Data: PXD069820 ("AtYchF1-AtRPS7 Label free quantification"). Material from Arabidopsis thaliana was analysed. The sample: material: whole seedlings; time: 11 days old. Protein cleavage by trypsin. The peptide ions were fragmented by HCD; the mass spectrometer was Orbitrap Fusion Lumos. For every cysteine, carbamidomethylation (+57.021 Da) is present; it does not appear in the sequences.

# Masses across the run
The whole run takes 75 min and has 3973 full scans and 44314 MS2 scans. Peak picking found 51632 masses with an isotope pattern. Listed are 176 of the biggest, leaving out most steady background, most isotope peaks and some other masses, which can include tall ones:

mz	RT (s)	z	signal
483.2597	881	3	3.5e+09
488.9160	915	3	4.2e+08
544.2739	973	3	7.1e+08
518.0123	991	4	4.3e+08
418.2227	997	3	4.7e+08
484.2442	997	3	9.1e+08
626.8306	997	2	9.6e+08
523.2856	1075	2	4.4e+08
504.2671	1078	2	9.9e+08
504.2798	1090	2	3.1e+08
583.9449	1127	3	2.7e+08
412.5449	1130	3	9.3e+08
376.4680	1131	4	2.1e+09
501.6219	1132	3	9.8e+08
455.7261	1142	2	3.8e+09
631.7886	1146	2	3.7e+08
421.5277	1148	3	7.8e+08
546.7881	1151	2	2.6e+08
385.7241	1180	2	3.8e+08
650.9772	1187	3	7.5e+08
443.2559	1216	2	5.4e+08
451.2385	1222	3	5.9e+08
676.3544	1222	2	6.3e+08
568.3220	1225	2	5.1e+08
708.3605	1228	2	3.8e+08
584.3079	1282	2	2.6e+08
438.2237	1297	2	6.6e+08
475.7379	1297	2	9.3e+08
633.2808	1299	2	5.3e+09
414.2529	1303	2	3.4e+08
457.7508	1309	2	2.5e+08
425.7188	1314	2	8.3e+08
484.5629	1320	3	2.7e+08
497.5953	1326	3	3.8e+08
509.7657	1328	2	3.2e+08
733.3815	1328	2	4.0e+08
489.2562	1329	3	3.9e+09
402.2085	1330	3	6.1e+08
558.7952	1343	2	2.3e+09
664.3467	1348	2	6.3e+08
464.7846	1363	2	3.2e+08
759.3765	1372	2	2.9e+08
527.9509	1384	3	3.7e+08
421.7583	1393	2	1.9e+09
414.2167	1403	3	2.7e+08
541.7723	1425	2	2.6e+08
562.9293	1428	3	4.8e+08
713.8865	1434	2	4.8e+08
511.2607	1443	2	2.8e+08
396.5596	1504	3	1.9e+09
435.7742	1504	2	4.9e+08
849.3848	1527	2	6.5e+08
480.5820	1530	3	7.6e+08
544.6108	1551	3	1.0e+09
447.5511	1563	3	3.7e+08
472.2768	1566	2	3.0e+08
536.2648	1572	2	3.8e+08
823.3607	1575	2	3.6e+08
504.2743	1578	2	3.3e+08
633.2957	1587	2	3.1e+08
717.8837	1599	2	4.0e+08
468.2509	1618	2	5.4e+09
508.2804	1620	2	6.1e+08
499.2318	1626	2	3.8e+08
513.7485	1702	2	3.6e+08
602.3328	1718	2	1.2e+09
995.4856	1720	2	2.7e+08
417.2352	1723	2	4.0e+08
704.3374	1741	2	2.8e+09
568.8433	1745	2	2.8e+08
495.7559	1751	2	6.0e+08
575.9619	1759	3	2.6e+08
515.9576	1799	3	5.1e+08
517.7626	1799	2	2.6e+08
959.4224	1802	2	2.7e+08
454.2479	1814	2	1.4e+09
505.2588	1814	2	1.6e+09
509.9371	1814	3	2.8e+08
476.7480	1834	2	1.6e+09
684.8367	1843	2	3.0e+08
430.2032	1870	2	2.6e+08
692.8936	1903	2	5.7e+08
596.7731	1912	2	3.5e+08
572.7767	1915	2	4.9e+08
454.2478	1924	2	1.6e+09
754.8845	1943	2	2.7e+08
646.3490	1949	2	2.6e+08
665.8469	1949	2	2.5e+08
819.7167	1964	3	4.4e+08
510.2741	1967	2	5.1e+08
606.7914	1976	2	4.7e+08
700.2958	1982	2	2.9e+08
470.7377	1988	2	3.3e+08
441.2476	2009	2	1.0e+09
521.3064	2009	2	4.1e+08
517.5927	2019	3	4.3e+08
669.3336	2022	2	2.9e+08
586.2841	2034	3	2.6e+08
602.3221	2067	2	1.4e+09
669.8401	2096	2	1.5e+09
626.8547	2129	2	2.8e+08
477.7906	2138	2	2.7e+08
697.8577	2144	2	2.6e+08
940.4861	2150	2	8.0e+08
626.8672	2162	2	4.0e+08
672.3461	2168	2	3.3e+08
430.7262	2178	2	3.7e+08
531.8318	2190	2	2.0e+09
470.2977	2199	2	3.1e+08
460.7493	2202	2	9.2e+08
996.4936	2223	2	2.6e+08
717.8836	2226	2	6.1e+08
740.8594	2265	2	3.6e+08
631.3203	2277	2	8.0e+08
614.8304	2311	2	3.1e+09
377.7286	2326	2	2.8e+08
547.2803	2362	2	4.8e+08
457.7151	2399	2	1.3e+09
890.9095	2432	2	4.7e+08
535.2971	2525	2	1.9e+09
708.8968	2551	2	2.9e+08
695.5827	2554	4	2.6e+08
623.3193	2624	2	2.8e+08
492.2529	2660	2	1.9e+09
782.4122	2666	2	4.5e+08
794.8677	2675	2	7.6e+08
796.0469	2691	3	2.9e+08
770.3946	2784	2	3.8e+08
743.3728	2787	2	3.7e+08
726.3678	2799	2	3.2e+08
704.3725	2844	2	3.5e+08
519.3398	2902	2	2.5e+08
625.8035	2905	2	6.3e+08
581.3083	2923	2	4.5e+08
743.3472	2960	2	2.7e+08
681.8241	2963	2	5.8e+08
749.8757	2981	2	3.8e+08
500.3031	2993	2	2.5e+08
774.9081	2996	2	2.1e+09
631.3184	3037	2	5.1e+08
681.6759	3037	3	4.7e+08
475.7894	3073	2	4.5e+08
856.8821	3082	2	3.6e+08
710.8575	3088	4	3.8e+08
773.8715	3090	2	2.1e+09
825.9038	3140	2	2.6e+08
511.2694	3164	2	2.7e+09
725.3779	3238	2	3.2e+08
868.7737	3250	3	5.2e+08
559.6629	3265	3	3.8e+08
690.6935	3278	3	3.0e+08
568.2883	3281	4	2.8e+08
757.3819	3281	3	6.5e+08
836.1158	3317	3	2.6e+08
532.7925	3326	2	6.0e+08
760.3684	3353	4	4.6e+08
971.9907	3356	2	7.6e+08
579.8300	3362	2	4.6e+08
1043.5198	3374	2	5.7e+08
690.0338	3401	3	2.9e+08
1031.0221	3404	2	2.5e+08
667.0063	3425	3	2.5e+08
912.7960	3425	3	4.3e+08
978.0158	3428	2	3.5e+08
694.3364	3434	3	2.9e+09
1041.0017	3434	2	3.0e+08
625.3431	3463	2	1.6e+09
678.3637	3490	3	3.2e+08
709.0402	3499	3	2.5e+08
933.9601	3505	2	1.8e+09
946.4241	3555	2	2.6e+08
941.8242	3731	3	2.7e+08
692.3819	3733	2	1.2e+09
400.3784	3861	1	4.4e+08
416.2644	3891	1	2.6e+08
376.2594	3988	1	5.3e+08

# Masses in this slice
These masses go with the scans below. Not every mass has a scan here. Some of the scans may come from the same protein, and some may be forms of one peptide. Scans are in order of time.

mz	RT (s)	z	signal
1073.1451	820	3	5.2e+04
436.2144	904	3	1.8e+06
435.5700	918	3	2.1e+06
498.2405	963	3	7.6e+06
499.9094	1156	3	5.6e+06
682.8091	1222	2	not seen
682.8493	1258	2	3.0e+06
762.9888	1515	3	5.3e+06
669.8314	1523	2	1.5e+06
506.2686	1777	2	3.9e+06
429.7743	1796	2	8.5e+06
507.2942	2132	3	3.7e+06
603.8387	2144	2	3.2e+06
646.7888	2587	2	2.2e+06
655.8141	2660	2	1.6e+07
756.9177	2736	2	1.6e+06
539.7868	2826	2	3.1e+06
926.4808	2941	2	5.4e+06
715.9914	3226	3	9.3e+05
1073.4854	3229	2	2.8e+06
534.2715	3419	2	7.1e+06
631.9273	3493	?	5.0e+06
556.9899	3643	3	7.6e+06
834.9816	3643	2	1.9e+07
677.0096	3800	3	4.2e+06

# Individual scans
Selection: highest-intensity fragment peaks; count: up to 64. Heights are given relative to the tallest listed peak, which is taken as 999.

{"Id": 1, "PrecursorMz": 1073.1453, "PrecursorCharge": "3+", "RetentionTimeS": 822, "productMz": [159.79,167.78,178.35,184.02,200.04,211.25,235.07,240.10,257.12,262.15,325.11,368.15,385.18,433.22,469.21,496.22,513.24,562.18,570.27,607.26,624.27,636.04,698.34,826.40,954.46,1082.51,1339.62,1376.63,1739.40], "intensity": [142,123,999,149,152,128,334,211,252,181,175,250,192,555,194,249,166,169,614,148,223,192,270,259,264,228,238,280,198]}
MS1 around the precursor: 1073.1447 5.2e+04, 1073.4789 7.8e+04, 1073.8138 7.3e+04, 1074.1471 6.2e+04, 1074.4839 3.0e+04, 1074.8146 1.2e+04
Ion assignments:
y2 262.15
y4 433.22
y5 570.27
y6 698.34
y7 826.40
y8 954.46
y9 1082.51
y23^2 1376.63
b2 235.07
y8-17^2 469.21
y22-17^2 1339.62
internal QQQ 385.18
internal QQQQ 513.24
Shortlist:
  SM[Oxidation]SGSGGFQQQQQQQQQQQQQQQHGNSR, probability 90%

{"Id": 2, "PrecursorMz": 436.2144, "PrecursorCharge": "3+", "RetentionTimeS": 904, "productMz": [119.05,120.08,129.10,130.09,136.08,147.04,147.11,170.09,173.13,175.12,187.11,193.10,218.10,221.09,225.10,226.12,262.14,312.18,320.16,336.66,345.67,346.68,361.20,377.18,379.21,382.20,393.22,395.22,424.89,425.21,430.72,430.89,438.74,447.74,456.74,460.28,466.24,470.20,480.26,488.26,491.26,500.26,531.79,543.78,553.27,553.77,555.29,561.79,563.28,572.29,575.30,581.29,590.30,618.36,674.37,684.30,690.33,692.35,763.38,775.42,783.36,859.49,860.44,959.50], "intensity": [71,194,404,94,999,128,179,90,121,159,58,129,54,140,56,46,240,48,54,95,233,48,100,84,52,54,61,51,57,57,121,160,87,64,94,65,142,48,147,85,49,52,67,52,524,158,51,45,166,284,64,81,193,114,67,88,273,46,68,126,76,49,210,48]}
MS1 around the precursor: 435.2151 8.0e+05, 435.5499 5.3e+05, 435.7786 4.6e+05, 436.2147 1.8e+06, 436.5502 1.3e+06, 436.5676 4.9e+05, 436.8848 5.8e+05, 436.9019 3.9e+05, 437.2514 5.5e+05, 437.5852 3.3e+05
Ion assignments:
y1 147.11
y2 262.14
y3 361.20
y4 460.28
y5 575.30
y6 674.37
y7 775.42
y8^2 456.74
y9^2 500.26
y10^2 543.78
y11^2 572.29
b2 221.09
y1-18 129.10
y1-17 130.09
y7-18^2 379.21
y8-18^2 447.74
y9-18^2 491.26
y11-18^2 563.28
a2 193.10
internal SHTV 425.21
imm(Y) 136.08
Shortlist:
  YGSSHTVDVVDK, probability 99%
Likely co-fragmented peptide: KGYVGIHSSGFR [z=3] - y1 175.12, y4 466.24, y5 553.27, b6 618.36, y6 690.33, y8 860.44, y9 959.50

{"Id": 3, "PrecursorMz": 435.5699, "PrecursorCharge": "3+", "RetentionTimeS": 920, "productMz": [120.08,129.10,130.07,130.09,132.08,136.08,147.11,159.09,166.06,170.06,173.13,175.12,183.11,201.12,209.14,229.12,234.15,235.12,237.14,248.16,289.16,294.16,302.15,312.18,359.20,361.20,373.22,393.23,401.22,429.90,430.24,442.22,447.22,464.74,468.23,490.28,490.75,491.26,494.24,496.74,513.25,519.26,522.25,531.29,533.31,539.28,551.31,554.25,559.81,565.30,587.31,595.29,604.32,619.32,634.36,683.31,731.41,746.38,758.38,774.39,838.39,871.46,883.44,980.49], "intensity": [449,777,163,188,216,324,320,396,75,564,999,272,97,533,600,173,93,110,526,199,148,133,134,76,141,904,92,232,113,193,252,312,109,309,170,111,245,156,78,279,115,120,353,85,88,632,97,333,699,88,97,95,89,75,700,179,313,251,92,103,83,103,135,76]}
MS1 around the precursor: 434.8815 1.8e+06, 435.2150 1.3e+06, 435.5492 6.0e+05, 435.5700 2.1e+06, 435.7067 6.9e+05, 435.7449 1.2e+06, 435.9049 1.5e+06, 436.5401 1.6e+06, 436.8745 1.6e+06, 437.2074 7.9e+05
Ion assignments:
y1 147.11
y2 248.16
y10^2 559.81
y1-18 129.10
y1-17 130.09
y6-17 619.32
y10-17^2 551.31
prec-17^3 429.90
imm(W) 159.09
Shortlist:
  WTRPQSSTLTK, probability 90%

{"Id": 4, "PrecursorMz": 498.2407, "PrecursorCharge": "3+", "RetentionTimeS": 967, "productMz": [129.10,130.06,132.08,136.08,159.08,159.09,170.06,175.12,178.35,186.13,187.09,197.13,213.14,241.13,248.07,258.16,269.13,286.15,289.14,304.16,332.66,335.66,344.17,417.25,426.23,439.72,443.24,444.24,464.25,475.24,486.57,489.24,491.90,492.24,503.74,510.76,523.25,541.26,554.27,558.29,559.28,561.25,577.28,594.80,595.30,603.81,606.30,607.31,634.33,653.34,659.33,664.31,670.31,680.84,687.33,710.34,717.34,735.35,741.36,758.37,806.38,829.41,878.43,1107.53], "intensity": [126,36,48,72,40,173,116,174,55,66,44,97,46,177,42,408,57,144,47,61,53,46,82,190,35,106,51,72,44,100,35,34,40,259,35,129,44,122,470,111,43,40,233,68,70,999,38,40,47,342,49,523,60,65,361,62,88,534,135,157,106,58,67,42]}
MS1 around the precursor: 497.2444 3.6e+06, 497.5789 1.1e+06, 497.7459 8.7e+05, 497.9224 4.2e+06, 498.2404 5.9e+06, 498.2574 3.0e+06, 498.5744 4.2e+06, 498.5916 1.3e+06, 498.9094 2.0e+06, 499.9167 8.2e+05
Ion assignments:
y1 175.12
y2 304.16
y3 417.25
y4 577.28
y4^2 289.14
y5 664.31
y5^2 332.66
y6 735.35
y7 806.38
b4 444.24
b5 558.29
b6 687.33
b6^2 344.17
b7 758.37
b8 829.41
y2-18 286.15
y6-18 717.34
b4-18 426.23
b5-17 541.26
b6-17 670.31
b6-17^2 335.66
a6 659.33
internal AS 159.08
internal SC 248.07
Shortlist:
  KVDTNEAASCLER, probability 99%

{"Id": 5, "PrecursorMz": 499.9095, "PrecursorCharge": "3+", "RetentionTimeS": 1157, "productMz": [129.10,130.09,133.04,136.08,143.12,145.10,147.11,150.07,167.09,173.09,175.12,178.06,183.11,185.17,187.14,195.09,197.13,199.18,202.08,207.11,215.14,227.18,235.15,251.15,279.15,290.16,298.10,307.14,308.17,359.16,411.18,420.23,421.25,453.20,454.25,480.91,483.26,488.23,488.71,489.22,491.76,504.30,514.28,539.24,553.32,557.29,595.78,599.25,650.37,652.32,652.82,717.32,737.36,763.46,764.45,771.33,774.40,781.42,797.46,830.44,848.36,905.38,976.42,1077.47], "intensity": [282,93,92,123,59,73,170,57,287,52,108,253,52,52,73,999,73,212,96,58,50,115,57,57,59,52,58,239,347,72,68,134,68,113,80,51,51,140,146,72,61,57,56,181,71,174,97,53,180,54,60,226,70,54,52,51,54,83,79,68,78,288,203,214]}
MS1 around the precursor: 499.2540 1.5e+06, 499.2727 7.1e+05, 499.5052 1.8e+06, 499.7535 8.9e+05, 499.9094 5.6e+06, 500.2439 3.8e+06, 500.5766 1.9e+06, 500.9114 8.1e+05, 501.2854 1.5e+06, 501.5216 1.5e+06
Ion assignments:
y1 147.11
y2 307.14
y3 420.23
y4 557.29
y4^2 279.15
y5 717.32
y5^2 359.16
y6 848.36
y7 905.38
y7^2 453.20
y8 976.42
y8^2 488.71
y9 1077.47
y9^2 539.24
y10^2 595.78
y11^2 652.32
y12^3 480.91
b2 195.09
b3 308.17
b4 421.25
y1-18 129.10
y1-17 130.09
b3-18 290.16
b5-18 504.30
a2 167.09
internal TA-28 145.10
internal TA 173.09
internal LT-28 187.14
internal LT-18 197.13
internal LL-28 199.18
internal LT 215.14
internal LL 227.18
internal HL 251.15
internal CH 298.10
internal CHL 411.18
imm(C(cam)) 133.04
y11^2+i 652.82
Shortlist:
  GHLLTAGMCHLCK, probability 99%

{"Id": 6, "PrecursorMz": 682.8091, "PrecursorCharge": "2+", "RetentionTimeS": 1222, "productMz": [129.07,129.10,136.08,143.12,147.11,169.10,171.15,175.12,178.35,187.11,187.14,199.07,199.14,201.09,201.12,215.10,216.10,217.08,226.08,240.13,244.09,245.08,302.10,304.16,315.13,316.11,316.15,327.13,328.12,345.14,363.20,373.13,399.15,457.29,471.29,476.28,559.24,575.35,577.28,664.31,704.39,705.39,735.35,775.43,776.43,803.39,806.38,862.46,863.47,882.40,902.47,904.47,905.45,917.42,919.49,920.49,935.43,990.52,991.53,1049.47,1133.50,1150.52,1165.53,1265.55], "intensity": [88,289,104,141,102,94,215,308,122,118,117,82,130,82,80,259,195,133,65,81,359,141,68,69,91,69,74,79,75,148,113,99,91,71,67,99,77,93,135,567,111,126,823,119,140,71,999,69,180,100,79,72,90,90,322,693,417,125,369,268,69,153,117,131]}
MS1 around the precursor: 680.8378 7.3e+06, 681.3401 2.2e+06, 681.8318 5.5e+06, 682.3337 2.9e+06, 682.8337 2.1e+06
Compared with scan 4, the neutral mass is about 128.10 Da lighter. The peaks in common include that scan's y1, y2, y4, y5, y6 and y7. Shifted by that mass: scan 4's b4 to 316.15 (b3 here), b6 to 559.24 (b5 here).
Ion assignments:
y1 175.12
y2 304.16
y4 577.28
y5 664.31
y6 735.35
y7 806.38
y8 935.43
y9 1049.47
y10 1150.52
y11 1265.55
b2 215.10
b3 316.15
b5 559.24
y8-18 917.42
y10-17 1133.50
a2 187.11
internal DT-18 199.07
internal EA 201.09
internal TN 216.10
internal DT 217.08
internal NE-18 226.08
internal NE 244.09
internal NEA 315.13
internal TNE-18 327.13
internal TNE 345.14
Shortlist:
  VDTNEAASCLER, probability 99%

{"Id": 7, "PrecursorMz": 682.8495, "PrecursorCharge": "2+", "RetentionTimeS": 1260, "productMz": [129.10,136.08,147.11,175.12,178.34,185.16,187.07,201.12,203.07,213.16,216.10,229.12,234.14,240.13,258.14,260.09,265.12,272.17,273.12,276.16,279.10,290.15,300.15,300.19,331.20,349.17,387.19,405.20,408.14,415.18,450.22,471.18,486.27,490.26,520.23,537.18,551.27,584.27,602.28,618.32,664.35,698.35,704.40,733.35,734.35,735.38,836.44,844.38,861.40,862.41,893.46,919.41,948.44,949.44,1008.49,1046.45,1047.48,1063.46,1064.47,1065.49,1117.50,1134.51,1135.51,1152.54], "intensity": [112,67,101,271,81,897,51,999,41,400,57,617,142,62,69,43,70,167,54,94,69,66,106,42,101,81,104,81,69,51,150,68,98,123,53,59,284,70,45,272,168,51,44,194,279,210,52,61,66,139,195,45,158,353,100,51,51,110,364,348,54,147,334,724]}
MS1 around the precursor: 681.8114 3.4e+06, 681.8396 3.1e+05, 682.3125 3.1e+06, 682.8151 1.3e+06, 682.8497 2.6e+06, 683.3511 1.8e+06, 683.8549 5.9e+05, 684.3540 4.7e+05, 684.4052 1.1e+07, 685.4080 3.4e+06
Ion assignments:
y1 147.11
y2 234.14
y3 349.17
y4 450.22
y5 551.27
y6 664.35
y8 836.44
y9 893.46
y10 1008.49
y12 1152.54
b2 213.16
b3 300.19
y1-18 129.10
y12-17 1135.51
a2 185.16
internal LS 201.12
internal DS 203.07
internal LSG-18 240.13
internal LSG 258.14
internal SGD 260.09
Shortlist:
  VLSGDGTALTTDSK, probability 99%

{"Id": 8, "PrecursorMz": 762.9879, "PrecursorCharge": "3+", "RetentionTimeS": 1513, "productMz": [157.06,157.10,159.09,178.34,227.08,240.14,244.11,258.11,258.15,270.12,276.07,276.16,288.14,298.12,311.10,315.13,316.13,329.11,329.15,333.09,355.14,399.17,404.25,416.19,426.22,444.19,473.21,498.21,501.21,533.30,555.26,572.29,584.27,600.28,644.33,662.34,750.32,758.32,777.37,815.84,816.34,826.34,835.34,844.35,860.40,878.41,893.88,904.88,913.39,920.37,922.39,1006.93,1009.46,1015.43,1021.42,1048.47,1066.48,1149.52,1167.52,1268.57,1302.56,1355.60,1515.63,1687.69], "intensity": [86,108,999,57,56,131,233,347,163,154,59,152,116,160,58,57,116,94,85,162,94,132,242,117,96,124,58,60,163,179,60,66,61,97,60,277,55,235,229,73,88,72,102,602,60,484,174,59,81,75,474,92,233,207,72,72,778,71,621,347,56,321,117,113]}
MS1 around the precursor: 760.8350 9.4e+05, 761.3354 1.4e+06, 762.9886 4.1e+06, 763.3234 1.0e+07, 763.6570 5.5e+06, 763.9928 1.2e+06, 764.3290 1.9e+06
Ion assignments:
y2 276.16
y3 404.25
y4 533.30
y5 662.34
y6 777.37
y7 878.41
y8 1009.46
y9 1066.48
y10 1167.52
y10^2 584.27
y11 1268.57
y12 1355.60
y13 1515.63
y13^2 758.32
y14^2 815.84
y15 1687.69
y15^2 844.35
y16^2 893.88
y17^2 922.39
y18^2 1015.43
b3 258.11
b4 444.19
b5 501.21
b6 600.28
y2-18 258.15
y5-18 644.33
y7-18 860.40
y9-18 1048.47
y10-18 1149.52
y15-18^2 835.34
y17-18^2 913.39
y18-17^2 1006.93
a4 416.19
a5 473.21
a6 572.29
internal GV 157.10
internal WG 244.11
internal DC 276.07
internal EW-28 288.14
internal EW-18 298.12
internal EW 316.13
internal GVGD 329.15
internal GDC 333.09
imm(W) 159.09
y14^2+i 816.34
Shortlist:
  GAEWGVGDCSTTGMTDEEKEK, probability 99%

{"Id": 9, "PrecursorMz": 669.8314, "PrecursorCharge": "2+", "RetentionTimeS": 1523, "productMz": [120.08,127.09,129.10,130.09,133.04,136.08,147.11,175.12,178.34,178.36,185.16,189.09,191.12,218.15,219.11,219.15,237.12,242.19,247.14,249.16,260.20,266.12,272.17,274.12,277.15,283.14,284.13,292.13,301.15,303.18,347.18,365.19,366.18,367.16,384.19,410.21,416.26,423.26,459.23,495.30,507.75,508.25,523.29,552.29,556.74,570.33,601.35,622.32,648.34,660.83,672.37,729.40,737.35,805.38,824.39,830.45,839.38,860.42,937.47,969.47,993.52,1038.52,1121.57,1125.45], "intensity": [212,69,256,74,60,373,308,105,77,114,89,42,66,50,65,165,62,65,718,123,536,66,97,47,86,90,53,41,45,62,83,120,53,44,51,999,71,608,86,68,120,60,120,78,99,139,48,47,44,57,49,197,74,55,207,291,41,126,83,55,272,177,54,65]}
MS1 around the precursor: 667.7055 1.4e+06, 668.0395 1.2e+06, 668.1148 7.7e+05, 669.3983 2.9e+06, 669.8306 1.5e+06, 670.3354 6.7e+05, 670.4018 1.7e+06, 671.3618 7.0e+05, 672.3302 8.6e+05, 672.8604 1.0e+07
Ion assignments: none
Shortlist: not identified
Seems to contain ions of: FAQYTGANAIAGR [z=2] - y1 175.12, b2 219.11, y3 303.18, y4 416.26, y7 672.37, y8 729.40, y9 830.45, y11 1121.57

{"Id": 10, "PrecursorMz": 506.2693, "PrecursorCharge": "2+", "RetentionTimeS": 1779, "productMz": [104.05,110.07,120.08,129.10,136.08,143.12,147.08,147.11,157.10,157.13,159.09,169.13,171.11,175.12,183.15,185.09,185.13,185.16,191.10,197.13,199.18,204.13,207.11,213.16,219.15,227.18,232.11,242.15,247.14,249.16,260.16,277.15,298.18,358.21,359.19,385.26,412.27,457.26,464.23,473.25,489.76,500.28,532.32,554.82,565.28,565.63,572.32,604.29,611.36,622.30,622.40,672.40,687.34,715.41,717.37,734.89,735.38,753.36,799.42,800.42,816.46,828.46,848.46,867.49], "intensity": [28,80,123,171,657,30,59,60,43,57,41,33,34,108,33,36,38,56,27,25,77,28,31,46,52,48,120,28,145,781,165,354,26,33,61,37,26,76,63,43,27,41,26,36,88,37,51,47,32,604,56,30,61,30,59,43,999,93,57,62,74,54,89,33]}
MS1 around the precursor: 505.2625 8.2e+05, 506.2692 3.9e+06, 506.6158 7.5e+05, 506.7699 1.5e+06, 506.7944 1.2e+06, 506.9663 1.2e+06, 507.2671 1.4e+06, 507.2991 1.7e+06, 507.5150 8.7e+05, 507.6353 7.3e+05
Ion assignments:
y1 175.12
y4 464.23
y5 565.28
y6 622.30
y7 735.38
y8 848.46
b2 277.15
y6-18 604.29
y7-18 717.37
y7-18^2 359.19
a2 249.16
internal LG-28 143.12
internal LG 171.11
internal LL-28 199.18
internal LL 227.18
imm(M) 104.05
imm(Y) 136.08
Shortlist:
  YLLGTSMAR, probability 99%

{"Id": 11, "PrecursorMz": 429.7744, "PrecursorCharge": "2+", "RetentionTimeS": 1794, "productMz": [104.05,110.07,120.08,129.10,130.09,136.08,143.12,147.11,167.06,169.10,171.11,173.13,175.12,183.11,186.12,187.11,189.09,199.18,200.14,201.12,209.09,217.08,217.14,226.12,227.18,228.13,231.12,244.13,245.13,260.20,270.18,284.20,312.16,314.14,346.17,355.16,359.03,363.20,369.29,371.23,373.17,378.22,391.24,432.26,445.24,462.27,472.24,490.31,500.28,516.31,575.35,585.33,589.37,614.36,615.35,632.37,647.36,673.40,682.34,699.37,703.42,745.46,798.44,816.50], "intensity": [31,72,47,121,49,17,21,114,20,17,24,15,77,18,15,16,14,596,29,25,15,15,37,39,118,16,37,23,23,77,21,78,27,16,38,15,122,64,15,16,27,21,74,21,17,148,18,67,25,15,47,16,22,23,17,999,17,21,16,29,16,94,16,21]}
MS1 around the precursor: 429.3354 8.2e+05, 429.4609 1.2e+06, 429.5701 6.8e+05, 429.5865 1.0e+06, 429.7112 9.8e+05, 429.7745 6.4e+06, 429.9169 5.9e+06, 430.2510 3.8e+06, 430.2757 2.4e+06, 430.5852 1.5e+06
Ion assignments:
y1 175.12
y3 363.20
y4 462.27
y5 575.35
y6 632.37
y7 745.46
b2 227.18
b3 284.20
y2-17 245.13
y3-17 346.17
y4-17 445.24
y6-18 614.36
y6-17 615.35
a2 199.18
internal IG-28 143.12
internal IG 171.11
internal VT-28 173.13
internal VT-18 183.11
internal TS 189.09
internal VT 201.12
internal GLV 270.18
internal GLVT 371.23
Shortlist:
  LIGLVTSR, probability 99%
Likely co-fragmented peptide: VDKELNVVMIK [z=3] - y1 147.11, y2 260.20, y3 391.24, b4 472.24, y4 490.31, b5 585.33, y5 589.37, b6 699.37, y6 703.42, b7 798.44, y7 816.50

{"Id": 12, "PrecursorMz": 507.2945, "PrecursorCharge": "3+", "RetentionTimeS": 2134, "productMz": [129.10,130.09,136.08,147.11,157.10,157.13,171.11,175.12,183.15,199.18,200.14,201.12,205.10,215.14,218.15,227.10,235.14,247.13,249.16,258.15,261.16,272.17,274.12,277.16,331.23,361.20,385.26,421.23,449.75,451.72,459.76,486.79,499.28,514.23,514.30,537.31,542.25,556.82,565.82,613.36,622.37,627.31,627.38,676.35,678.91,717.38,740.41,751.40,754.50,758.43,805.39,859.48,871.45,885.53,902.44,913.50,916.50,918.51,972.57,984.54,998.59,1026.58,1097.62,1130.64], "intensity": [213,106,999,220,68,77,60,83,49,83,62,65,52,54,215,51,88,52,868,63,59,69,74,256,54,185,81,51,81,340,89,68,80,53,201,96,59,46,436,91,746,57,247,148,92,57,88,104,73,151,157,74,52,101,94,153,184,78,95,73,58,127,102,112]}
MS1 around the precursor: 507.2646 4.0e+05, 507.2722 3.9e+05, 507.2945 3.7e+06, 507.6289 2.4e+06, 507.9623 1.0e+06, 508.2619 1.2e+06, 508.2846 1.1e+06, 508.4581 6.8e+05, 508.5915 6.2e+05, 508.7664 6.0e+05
Relative to scan 10, this peptide measures about 508.34 Da heavier. The peaks in common include that scan's b2. Shifted by that mass: that scan's y4 to 972.57 (y9 here), y6 to 1130.64 (y11 here).
Ion assignments:
y1 147.11
y2 218.15
y3 331.23
y7 754.50
y8 885.53
y9 972.57
y9^2 486.79
y10^2 537.31
y11 1130.64
y11^2 565.82
y12^2 622.37
y13^2 678.91
b2 277.16
y1-18 129.10
y1-17 130.09
y2-18 200.14
y2-17 201.12
y11-18^2 556.82
y12-18^2 613.36
a2 249.16
internal LG 171.11
imm(Y) 136.08
Shortlist:
  YLLGTSMARPVIAK, probability 99%
Likely co-fragmented peptide: VGTMIEIPR [z=2] - b2 157.10, y1 175.12, b3 258.15, y3 385.26, y4 514.30, y5 627.38, y6 758.43, y7 859.48, y8 916.50

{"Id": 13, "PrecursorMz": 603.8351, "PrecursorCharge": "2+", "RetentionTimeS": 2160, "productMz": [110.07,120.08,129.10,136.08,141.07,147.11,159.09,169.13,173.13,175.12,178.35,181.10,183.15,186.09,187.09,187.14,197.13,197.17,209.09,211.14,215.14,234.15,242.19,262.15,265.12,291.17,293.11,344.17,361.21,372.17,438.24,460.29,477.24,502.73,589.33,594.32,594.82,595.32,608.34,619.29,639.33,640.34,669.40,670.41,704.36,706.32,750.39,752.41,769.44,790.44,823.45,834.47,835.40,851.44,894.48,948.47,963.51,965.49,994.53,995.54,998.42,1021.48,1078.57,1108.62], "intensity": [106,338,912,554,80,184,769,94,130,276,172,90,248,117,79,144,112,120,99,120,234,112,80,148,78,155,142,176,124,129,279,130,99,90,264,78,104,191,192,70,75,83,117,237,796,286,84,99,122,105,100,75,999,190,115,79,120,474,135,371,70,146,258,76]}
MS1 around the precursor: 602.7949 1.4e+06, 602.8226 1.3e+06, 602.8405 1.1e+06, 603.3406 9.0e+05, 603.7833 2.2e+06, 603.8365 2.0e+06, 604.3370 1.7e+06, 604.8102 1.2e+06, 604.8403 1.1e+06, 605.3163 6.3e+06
Ion assignments:
y1 147.11
y2 234.15
y3 291.17
y4 438.24
y6 608.34
y8 851.44
y9 965.49
y10 1078.57
b2 242.19
b7 769.44
y1-18 129.10
b6-17 639.33
b7-17 752.41
prec-17^2 595.32
imm(F) 120.08
imm(W) 159.09
Shortlist:
  KLNGWGIFGSK, probability 99%
Likely co-fragmented peptide: GGAWMDEVVSR [z=2] - y1 175.12, b3 186.09, y2 262.15, b4 372.17, y4 460.29, y5 589.33, y6 704.36, y7 835.40, y8 1021.48

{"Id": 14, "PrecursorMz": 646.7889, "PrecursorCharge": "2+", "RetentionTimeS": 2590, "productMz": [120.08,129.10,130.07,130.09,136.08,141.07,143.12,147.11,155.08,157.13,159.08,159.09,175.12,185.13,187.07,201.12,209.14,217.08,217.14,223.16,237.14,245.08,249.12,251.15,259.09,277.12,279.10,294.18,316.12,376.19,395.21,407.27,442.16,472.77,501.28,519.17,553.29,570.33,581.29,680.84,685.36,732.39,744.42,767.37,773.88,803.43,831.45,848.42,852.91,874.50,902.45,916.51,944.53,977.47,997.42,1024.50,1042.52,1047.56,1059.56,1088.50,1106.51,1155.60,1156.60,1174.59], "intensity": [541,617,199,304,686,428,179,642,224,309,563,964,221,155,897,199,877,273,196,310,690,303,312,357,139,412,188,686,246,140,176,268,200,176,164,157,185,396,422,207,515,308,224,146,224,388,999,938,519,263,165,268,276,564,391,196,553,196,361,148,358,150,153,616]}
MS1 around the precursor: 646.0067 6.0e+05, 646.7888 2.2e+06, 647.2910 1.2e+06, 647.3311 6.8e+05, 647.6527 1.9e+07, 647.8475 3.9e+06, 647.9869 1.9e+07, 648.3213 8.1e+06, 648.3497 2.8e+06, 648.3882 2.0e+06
Ion assignments:
y1 147.11
y2 294.18
y3 407.27
y4 570.33
y5 685.36
y6 848.42
y7 977.47
y8 1106.51
b2 187.07
b3 316.12
y1-18 129.10
y1-17 130.09
y8-18 1088.50
a2 159.08
internal YDY 442.16
imm(F) 120.08
imm(Y) 136.08
Shortlist:
  ADEEYDYLFK, probability 99%

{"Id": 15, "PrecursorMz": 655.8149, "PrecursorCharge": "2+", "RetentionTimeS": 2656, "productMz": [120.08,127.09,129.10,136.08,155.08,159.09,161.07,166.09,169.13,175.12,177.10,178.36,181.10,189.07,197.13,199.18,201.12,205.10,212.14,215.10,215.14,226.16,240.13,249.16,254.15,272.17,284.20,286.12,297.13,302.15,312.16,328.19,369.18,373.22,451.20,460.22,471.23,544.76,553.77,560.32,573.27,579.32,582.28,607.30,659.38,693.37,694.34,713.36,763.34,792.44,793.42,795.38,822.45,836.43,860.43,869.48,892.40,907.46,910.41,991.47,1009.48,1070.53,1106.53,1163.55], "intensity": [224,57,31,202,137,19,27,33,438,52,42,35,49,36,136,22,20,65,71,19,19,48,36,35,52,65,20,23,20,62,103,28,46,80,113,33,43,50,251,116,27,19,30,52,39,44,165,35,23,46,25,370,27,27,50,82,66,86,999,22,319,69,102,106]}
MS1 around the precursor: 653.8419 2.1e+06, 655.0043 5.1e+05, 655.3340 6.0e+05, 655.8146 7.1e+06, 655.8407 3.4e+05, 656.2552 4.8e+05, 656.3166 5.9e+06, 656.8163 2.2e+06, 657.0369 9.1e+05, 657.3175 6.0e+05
Ion assignments: none
Shortlist: not identified

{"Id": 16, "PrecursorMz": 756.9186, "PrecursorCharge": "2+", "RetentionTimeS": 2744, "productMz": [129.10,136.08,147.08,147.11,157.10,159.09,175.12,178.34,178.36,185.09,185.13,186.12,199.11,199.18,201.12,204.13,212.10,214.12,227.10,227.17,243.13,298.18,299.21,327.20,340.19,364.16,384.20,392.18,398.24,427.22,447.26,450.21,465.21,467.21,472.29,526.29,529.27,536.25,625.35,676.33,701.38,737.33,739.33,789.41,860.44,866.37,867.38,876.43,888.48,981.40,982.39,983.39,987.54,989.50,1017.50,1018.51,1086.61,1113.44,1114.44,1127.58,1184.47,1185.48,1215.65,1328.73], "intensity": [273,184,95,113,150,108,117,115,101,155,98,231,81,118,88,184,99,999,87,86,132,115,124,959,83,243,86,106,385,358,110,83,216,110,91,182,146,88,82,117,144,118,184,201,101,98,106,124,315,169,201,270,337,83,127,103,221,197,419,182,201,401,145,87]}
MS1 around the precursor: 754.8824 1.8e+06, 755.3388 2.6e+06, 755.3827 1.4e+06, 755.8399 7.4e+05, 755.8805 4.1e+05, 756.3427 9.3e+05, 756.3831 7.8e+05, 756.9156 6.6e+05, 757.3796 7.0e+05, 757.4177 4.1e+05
Ion assignments:
y1 175.12
y8 987.54
y10 1215.65
b2 201.12
b3 298.18
b5 526.29
Shortlist:
  SLPVELQEEILSR, probability 70%
  SLPEVLQEEILSR, probability 20%

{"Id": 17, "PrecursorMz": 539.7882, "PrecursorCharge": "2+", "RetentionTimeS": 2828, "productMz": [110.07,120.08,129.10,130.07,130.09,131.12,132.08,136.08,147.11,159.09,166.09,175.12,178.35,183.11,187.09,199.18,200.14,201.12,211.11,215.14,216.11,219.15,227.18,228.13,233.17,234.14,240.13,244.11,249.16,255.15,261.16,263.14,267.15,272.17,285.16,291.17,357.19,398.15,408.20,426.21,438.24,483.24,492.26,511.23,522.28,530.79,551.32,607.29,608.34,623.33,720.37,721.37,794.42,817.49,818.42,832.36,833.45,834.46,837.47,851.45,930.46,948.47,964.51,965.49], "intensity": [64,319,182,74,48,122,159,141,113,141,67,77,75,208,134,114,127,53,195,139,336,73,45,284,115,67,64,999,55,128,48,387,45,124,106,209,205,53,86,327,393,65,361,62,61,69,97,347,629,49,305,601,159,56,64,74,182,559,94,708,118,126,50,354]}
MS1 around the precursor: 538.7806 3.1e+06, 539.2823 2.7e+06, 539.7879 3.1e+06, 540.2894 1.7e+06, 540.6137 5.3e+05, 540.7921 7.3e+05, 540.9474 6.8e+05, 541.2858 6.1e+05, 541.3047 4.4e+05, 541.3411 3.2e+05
Against scan 13, the neutral mass is about 128.09 Da lighter. The peaks in common include scan 13's y1, y2, y3, y4, y6, y8 and y9.
Ion assignments:
y1 147.11
y2 234.14
y3 291.17
y4 438.24
y5 551.32
y6 608.34
y7 794.42
y8 851.45
y9 965.49
y9^2 483.24
b2 228.13
b3 285.16
y1-18 129.10
y1-17 130.09
y9-17 948.47
b2-17 211.11
b3-18 267.15
b5-17 511.23
b6-18 623.33
a2 200.14
prec-18^2 530.79
imm(F) 120.08
imm(W) 159.09
Shortlist:
  LNGWGIFGSK, probability 99%
Likely co-fragmented peptide: GWLLDGYPR [z=2] - y1 175.12, b2 244.11, y2 272.17, b3 357.19, y4 492.26, y5 607.29, y6 720.37, y7 833.45

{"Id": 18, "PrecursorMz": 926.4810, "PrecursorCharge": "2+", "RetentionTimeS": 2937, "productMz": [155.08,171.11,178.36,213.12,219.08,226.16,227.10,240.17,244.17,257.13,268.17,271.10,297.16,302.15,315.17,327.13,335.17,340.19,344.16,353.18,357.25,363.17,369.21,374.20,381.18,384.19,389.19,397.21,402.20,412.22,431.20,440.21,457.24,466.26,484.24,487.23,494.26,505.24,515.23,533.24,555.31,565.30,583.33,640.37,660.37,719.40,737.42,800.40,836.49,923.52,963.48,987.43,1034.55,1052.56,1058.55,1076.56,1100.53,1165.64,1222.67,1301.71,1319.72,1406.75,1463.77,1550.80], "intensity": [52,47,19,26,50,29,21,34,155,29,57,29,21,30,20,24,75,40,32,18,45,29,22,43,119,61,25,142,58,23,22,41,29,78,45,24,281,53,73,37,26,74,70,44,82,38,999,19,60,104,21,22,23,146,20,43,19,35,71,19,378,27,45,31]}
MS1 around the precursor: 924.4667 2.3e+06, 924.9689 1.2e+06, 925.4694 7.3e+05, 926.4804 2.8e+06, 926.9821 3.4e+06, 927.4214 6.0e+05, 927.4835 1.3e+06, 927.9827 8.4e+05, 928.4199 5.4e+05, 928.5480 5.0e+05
Ion assignments:
y2 244.17
y3 357.25
y6 640.37
y7 737.42
y8 836.49
y9 923.52
y10 1052.56
y11 1165.64
y12 1222.67
y13 1319.72
y13^2 660.37
y14 1406.75
y15 1463.77
y16 1550.80
b2 171.11
b3 302.15
b4 389.19
b6 533.24
b9 800.40
y2-18 226.16
y7-18 719.40
y10-18 1034.55
y13-18 1301.71
b6-18 515.23
a6 505.24
internal PG 155.08
internal MS 219.08
internal PE 227.10
internal PGI 268.17
internal PEL 340.19
internal PGPE 381.18
internal PGIE 397.21
internal PGIES 484.24
internal PGPEL 494.26
Shortlist:
  GLMSGSPGIESVPGPELPK, probability 99%

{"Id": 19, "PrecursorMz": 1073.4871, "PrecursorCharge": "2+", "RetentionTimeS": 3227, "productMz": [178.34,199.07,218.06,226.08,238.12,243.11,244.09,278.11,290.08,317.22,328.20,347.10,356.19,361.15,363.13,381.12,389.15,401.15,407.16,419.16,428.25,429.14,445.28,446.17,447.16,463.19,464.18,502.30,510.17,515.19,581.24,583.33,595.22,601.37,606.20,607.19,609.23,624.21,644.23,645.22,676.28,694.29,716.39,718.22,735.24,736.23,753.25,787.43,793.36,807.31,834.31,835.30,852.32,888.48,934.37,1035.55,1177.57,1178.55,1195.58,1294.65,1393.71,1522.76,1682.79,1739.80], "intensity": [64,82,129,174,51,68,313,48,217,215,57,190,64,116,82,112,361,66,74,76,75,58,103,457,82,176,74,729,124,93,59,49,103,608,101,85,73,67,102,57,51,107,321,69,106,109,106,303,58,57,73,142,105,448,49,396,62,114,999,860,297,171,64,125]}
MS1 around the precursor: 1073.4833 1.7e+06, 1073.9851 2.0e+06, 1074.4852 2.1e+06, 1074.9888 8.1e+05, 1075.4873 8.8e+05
Ion assignments:
y3 317.22
y4 445.28
y5 502.30
y6 601.37
y7 716.39
y8 787.43
y9 888.48
y10 1035.55
y11 1195.58
y12 1294.65
y13 1393.71
y14 1522.76
y15 1682.79
y16 1739.80
b2 244.09
b3 407.16
b4 464.18
b5 624.21
b6 753.25
b7 852.32
y4-17 428.25
y11-18 1177.57
y11-17 1178.55
b2-18 226.08
b3-18 389.15
b4-18 446.17
b5-18 606.20
b5-17 607.19
b6-18 735.24
b6-17 736.23
b7-18 834.31
b7-17 835.30
b8-17 934.37
internal GC 218.06
internal GQG 243.11
internal NY 278.11
internal CE 290.08
internal GCE 347.10
internal GQGI 356.19
internal YGC 381.12
internal YGCE 510.17
Shortlist:
  ENYGCEVVCFTADVGQGIK, probability 99%

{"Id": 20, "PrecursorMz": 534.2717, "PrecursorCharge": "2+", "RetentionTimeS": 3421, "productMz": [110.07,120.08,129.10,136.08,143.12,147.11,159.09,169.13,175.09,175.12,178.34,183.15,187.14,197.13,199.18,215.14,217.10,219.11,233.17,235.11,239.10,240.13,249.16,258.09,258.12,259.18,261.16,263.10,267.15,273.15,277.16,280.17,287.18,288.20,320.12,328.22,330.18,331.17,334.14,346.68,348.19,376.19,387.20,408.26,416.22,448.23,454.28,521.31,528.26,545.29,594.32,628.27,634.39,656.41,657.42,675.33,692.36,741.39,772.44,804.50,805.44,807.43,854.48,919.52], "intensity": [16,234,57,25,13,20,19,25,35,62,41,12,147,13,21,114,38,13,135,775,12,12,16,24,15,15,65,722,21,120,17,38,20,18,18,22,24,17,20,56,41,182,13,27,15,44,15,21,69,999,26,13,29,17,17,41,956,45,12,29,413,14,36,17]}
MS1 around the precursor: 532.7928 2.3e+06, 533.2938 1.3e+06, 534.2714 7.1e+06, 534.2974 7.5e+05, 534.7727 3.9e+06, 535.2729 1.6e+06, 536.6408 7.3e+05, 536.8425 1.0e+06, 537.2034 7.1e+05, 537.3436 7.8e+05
Ion assignments:
y1 175.12
y2 288.20
y3 448.23
y4 545.29
y4^2 273.15
y5 692.36
y5^2 346.68
y6 805.44
b2 263.10
b3 376.19
y4-17 528.26
y5-17 675.33
a2 235.11
a3 348.19
internal FI-28 233.17
internal PC 258.09
internal FI 261.16
imm(F) 120.08
Shortlist:
  DFIFPCLR, probability 99%

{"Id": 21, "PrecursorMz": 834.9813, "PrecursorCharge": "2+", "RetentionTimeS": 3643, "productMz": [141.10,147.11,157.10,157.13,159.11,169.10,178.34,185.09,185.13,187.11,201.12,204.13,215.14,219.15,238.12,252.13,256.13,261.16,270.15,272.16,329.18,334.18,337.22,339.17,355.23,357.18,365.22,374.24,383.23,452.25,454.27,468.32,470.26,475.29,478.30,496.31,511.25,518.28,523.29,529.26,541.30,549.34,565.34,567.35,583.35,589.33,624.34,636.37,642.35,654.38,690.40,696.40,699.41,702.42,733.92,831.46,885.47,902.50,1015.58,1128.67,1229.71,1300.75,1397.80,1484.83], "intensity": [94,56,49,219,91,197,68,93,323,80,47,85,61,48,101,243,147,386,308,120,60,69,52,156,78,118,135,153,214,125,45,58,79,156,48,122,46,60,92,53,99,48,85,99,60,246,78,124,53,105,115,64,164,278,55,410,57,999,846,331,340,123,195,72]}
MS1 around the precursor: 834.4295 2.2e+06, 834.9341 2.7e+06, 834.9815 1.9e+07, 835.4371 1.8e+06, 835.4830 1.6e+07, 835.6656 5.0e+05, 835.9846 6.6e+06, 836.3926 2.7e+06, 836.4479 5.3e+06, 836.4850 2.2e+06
Ion assignments:
y1 147.11
y2 204.13
y3 261.16
y4 374.24
y5 475.29
y6 589.33
y7 702.42
y8 831.46
y9 902.50
y10 1015.58
y11 1128.67
y12 1229.71
y13 1300.75
y14 1397.80
y14^2 699.41
y15 1484.83
b2 185.13
b3 272.16
b6 541.30
b7 654.38
y2-17 187.11
y9-17 885.47
y14-18^2 690.40
y15-18^2 733.92
b6-18 523.29
b7-18 636.37
a2 157.13
internal PA-28 141.10
internal SP-28 157.10
internal PA 169.10
internal SP 185.09
internal LS 201.12
internal TL 215.14
internal SPA-18 238.12
internal PAT-18 252.13
internal SPA 256.13
internal PAT 270.15
internal LNT 329.18
internal ELN-18 339.17
internal ELN 357.18
internal PATL 383.23
internal PATLL 496.31
internal PATLLA 567.35
Shortlist:
  ALSPATLLAELNTIGGK, probability 99%

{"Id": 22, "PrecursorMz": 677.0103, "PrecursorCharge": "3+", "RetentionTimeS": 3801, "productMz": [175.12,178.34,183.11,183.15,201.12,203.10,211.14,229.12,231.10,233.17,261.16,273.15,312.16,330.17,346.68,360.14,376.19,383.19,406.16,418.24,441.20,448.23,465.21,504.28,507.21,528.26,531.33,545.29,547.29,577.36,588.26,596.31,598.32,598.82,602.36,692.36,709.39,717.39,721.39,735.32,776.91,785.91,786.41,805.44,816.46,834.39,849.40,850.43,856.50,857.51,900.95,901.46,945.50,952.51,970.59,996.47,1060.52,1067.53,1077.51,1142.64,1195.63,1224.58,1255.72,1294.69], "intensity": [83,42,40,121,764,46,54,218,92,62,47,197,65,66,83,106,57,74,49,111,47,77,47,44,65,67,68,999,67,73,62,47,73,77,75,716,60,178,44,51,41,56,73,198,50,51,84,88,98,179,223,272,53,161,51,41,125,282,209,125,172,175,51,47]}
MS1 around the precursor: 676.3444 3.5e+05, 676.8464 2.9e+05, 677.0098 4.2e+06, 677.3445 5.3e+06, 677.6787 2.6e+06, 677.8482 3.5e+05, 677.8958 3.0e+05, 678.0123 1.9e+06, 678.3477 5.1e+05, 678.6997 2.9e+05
Compared with scan 20, the neutral mass is about 961.48 Da heavier. The peaks in common include scan 20's y1, y3, y4, y4^2, y5, y5^2 and y6. Shifted by that mass: scan 20's b2 to 1224.58 (b10 here).
Ion assignments:
y1 175.12
y3 448.23
y4 545.29
y4^2 273.15
y5 692.36
y5^2 346.68
y6 805.44
y7 952.51
y8 1067.53
y9 1195.63
y9^2 598.32
y10 1294.69
y11^2 721.39
y12^2 785.91
y13^2 850.43
y14^2 900.95
b2 229.12
b3 330.17
b5 588.26
b6 735.32
b7 834.39
b9 1077.51
b10 1224.58
y4-17 528.26
y12-18^2 776.91
b3-18 312.16
b4-18 441.20
a2 201.12
internal TE-28 203.10
internal TE 231.10
internal FI-28 233.17
internal FI 261.16
internal TEE 360.14
internal EFV 376.19
internal EEF 406.16
internal EFVK 504.28
internal TEEF 507.21
y9^2+i 598.82
y12^2+i 786.41
y14^2+i 901.46
Shortlist:
  DLTEEFVKDFIFPCLR, probability 99%

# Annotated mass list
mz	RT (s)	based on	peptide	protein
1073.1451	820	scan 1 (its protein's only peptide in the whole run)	SM[Oxidation]SGSGGFQQQQQQQQQQQQQQQHGNSR	IDD5 (rests on one peptide)
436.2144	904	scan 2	YGSSHTVDVVDK	At2g44790
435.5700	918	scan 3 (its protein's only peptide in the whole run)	WTRPQSSTLTK	BRO1 (rests on one peptide)
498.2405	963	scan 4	KVDTNEAASCLER	ASNAP2
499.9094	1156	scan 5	GHLLTAGMCHLCK	ASNAP2 (or a close relative)
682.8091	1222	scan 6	VDTNEAASCLER	ASNAP2
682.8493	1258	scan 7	VLSGDGTALTTDSK	At4g24830
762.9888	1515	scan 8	GAEWGVGDCSTTGMTDEEKEK	Uncharacterized protein (A0A654ET57)
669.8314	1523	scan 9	unknown	-
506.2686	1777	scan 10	YLLGTSMAR	At4g24830
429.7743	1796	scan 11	LIGLVTSR	P5CSA (or a close relative)
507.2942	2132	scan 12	YLLGTSMARPVIAK	At4g24830
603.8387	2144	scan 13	KLNGWGIFGSK	ASNAP2
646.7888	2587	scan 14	ADEEYDYLFK	RABA1A
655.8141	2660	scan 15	unknown	-
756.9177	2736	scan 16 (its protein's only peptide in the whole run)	SLPVELQEEILSR (uncertain)	At3g23260, if the peptide is right (rests on one peptide)
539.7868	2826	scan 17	LNGWGIFGSK	ASNAP2
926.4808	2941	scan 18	GLMSGSPGIESVPGPELPK	Uncharacterized protein (A0A654ET57)
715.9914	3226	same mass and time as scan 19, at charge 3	ENYGCEVVCFTADVGQGIK	At4g24830
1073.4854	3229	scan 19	ENYGCEVVCFTADVGQGIK	At4g24830
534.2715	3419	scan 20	DFIFPCLR	At4g24830
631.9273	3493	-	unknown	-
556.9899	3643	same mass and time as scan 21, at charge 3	ALSPATLLAELNTIGGK	At4g24830
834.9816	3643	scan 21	ALSPATLLAELNTIGGK	At4g24830
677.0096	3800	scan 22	DLTEEFVKDFIFPCLR	At4g24830

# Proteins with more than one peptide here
- Scans 4, 5, 6, 13 and 17: 5 peptides of Alpha-soluble NSF attachment protein 2 (ASNAP2, Q9SPE6). These scans cover residues 18-28, 85-97 and 194-206 of its 289 residues. 1 of the peptides could also come from a close relative.
- Scans 7, 10, 12, 19, 20, 21 and 22: 7 peptides of Argininosuccinate synthase, chloroplastic (At4g24830, Q9SZX3). These scans cover residues 75-88, 118-136, 157-172, 181-194 and 329-345 of its 494 residues.
- Scans 8 and 18: 2 peptides of Uncharacterized protein (At2g03420, A0A654ET57). These scans cover residues 66-84 and 138-158 of its 170 residues.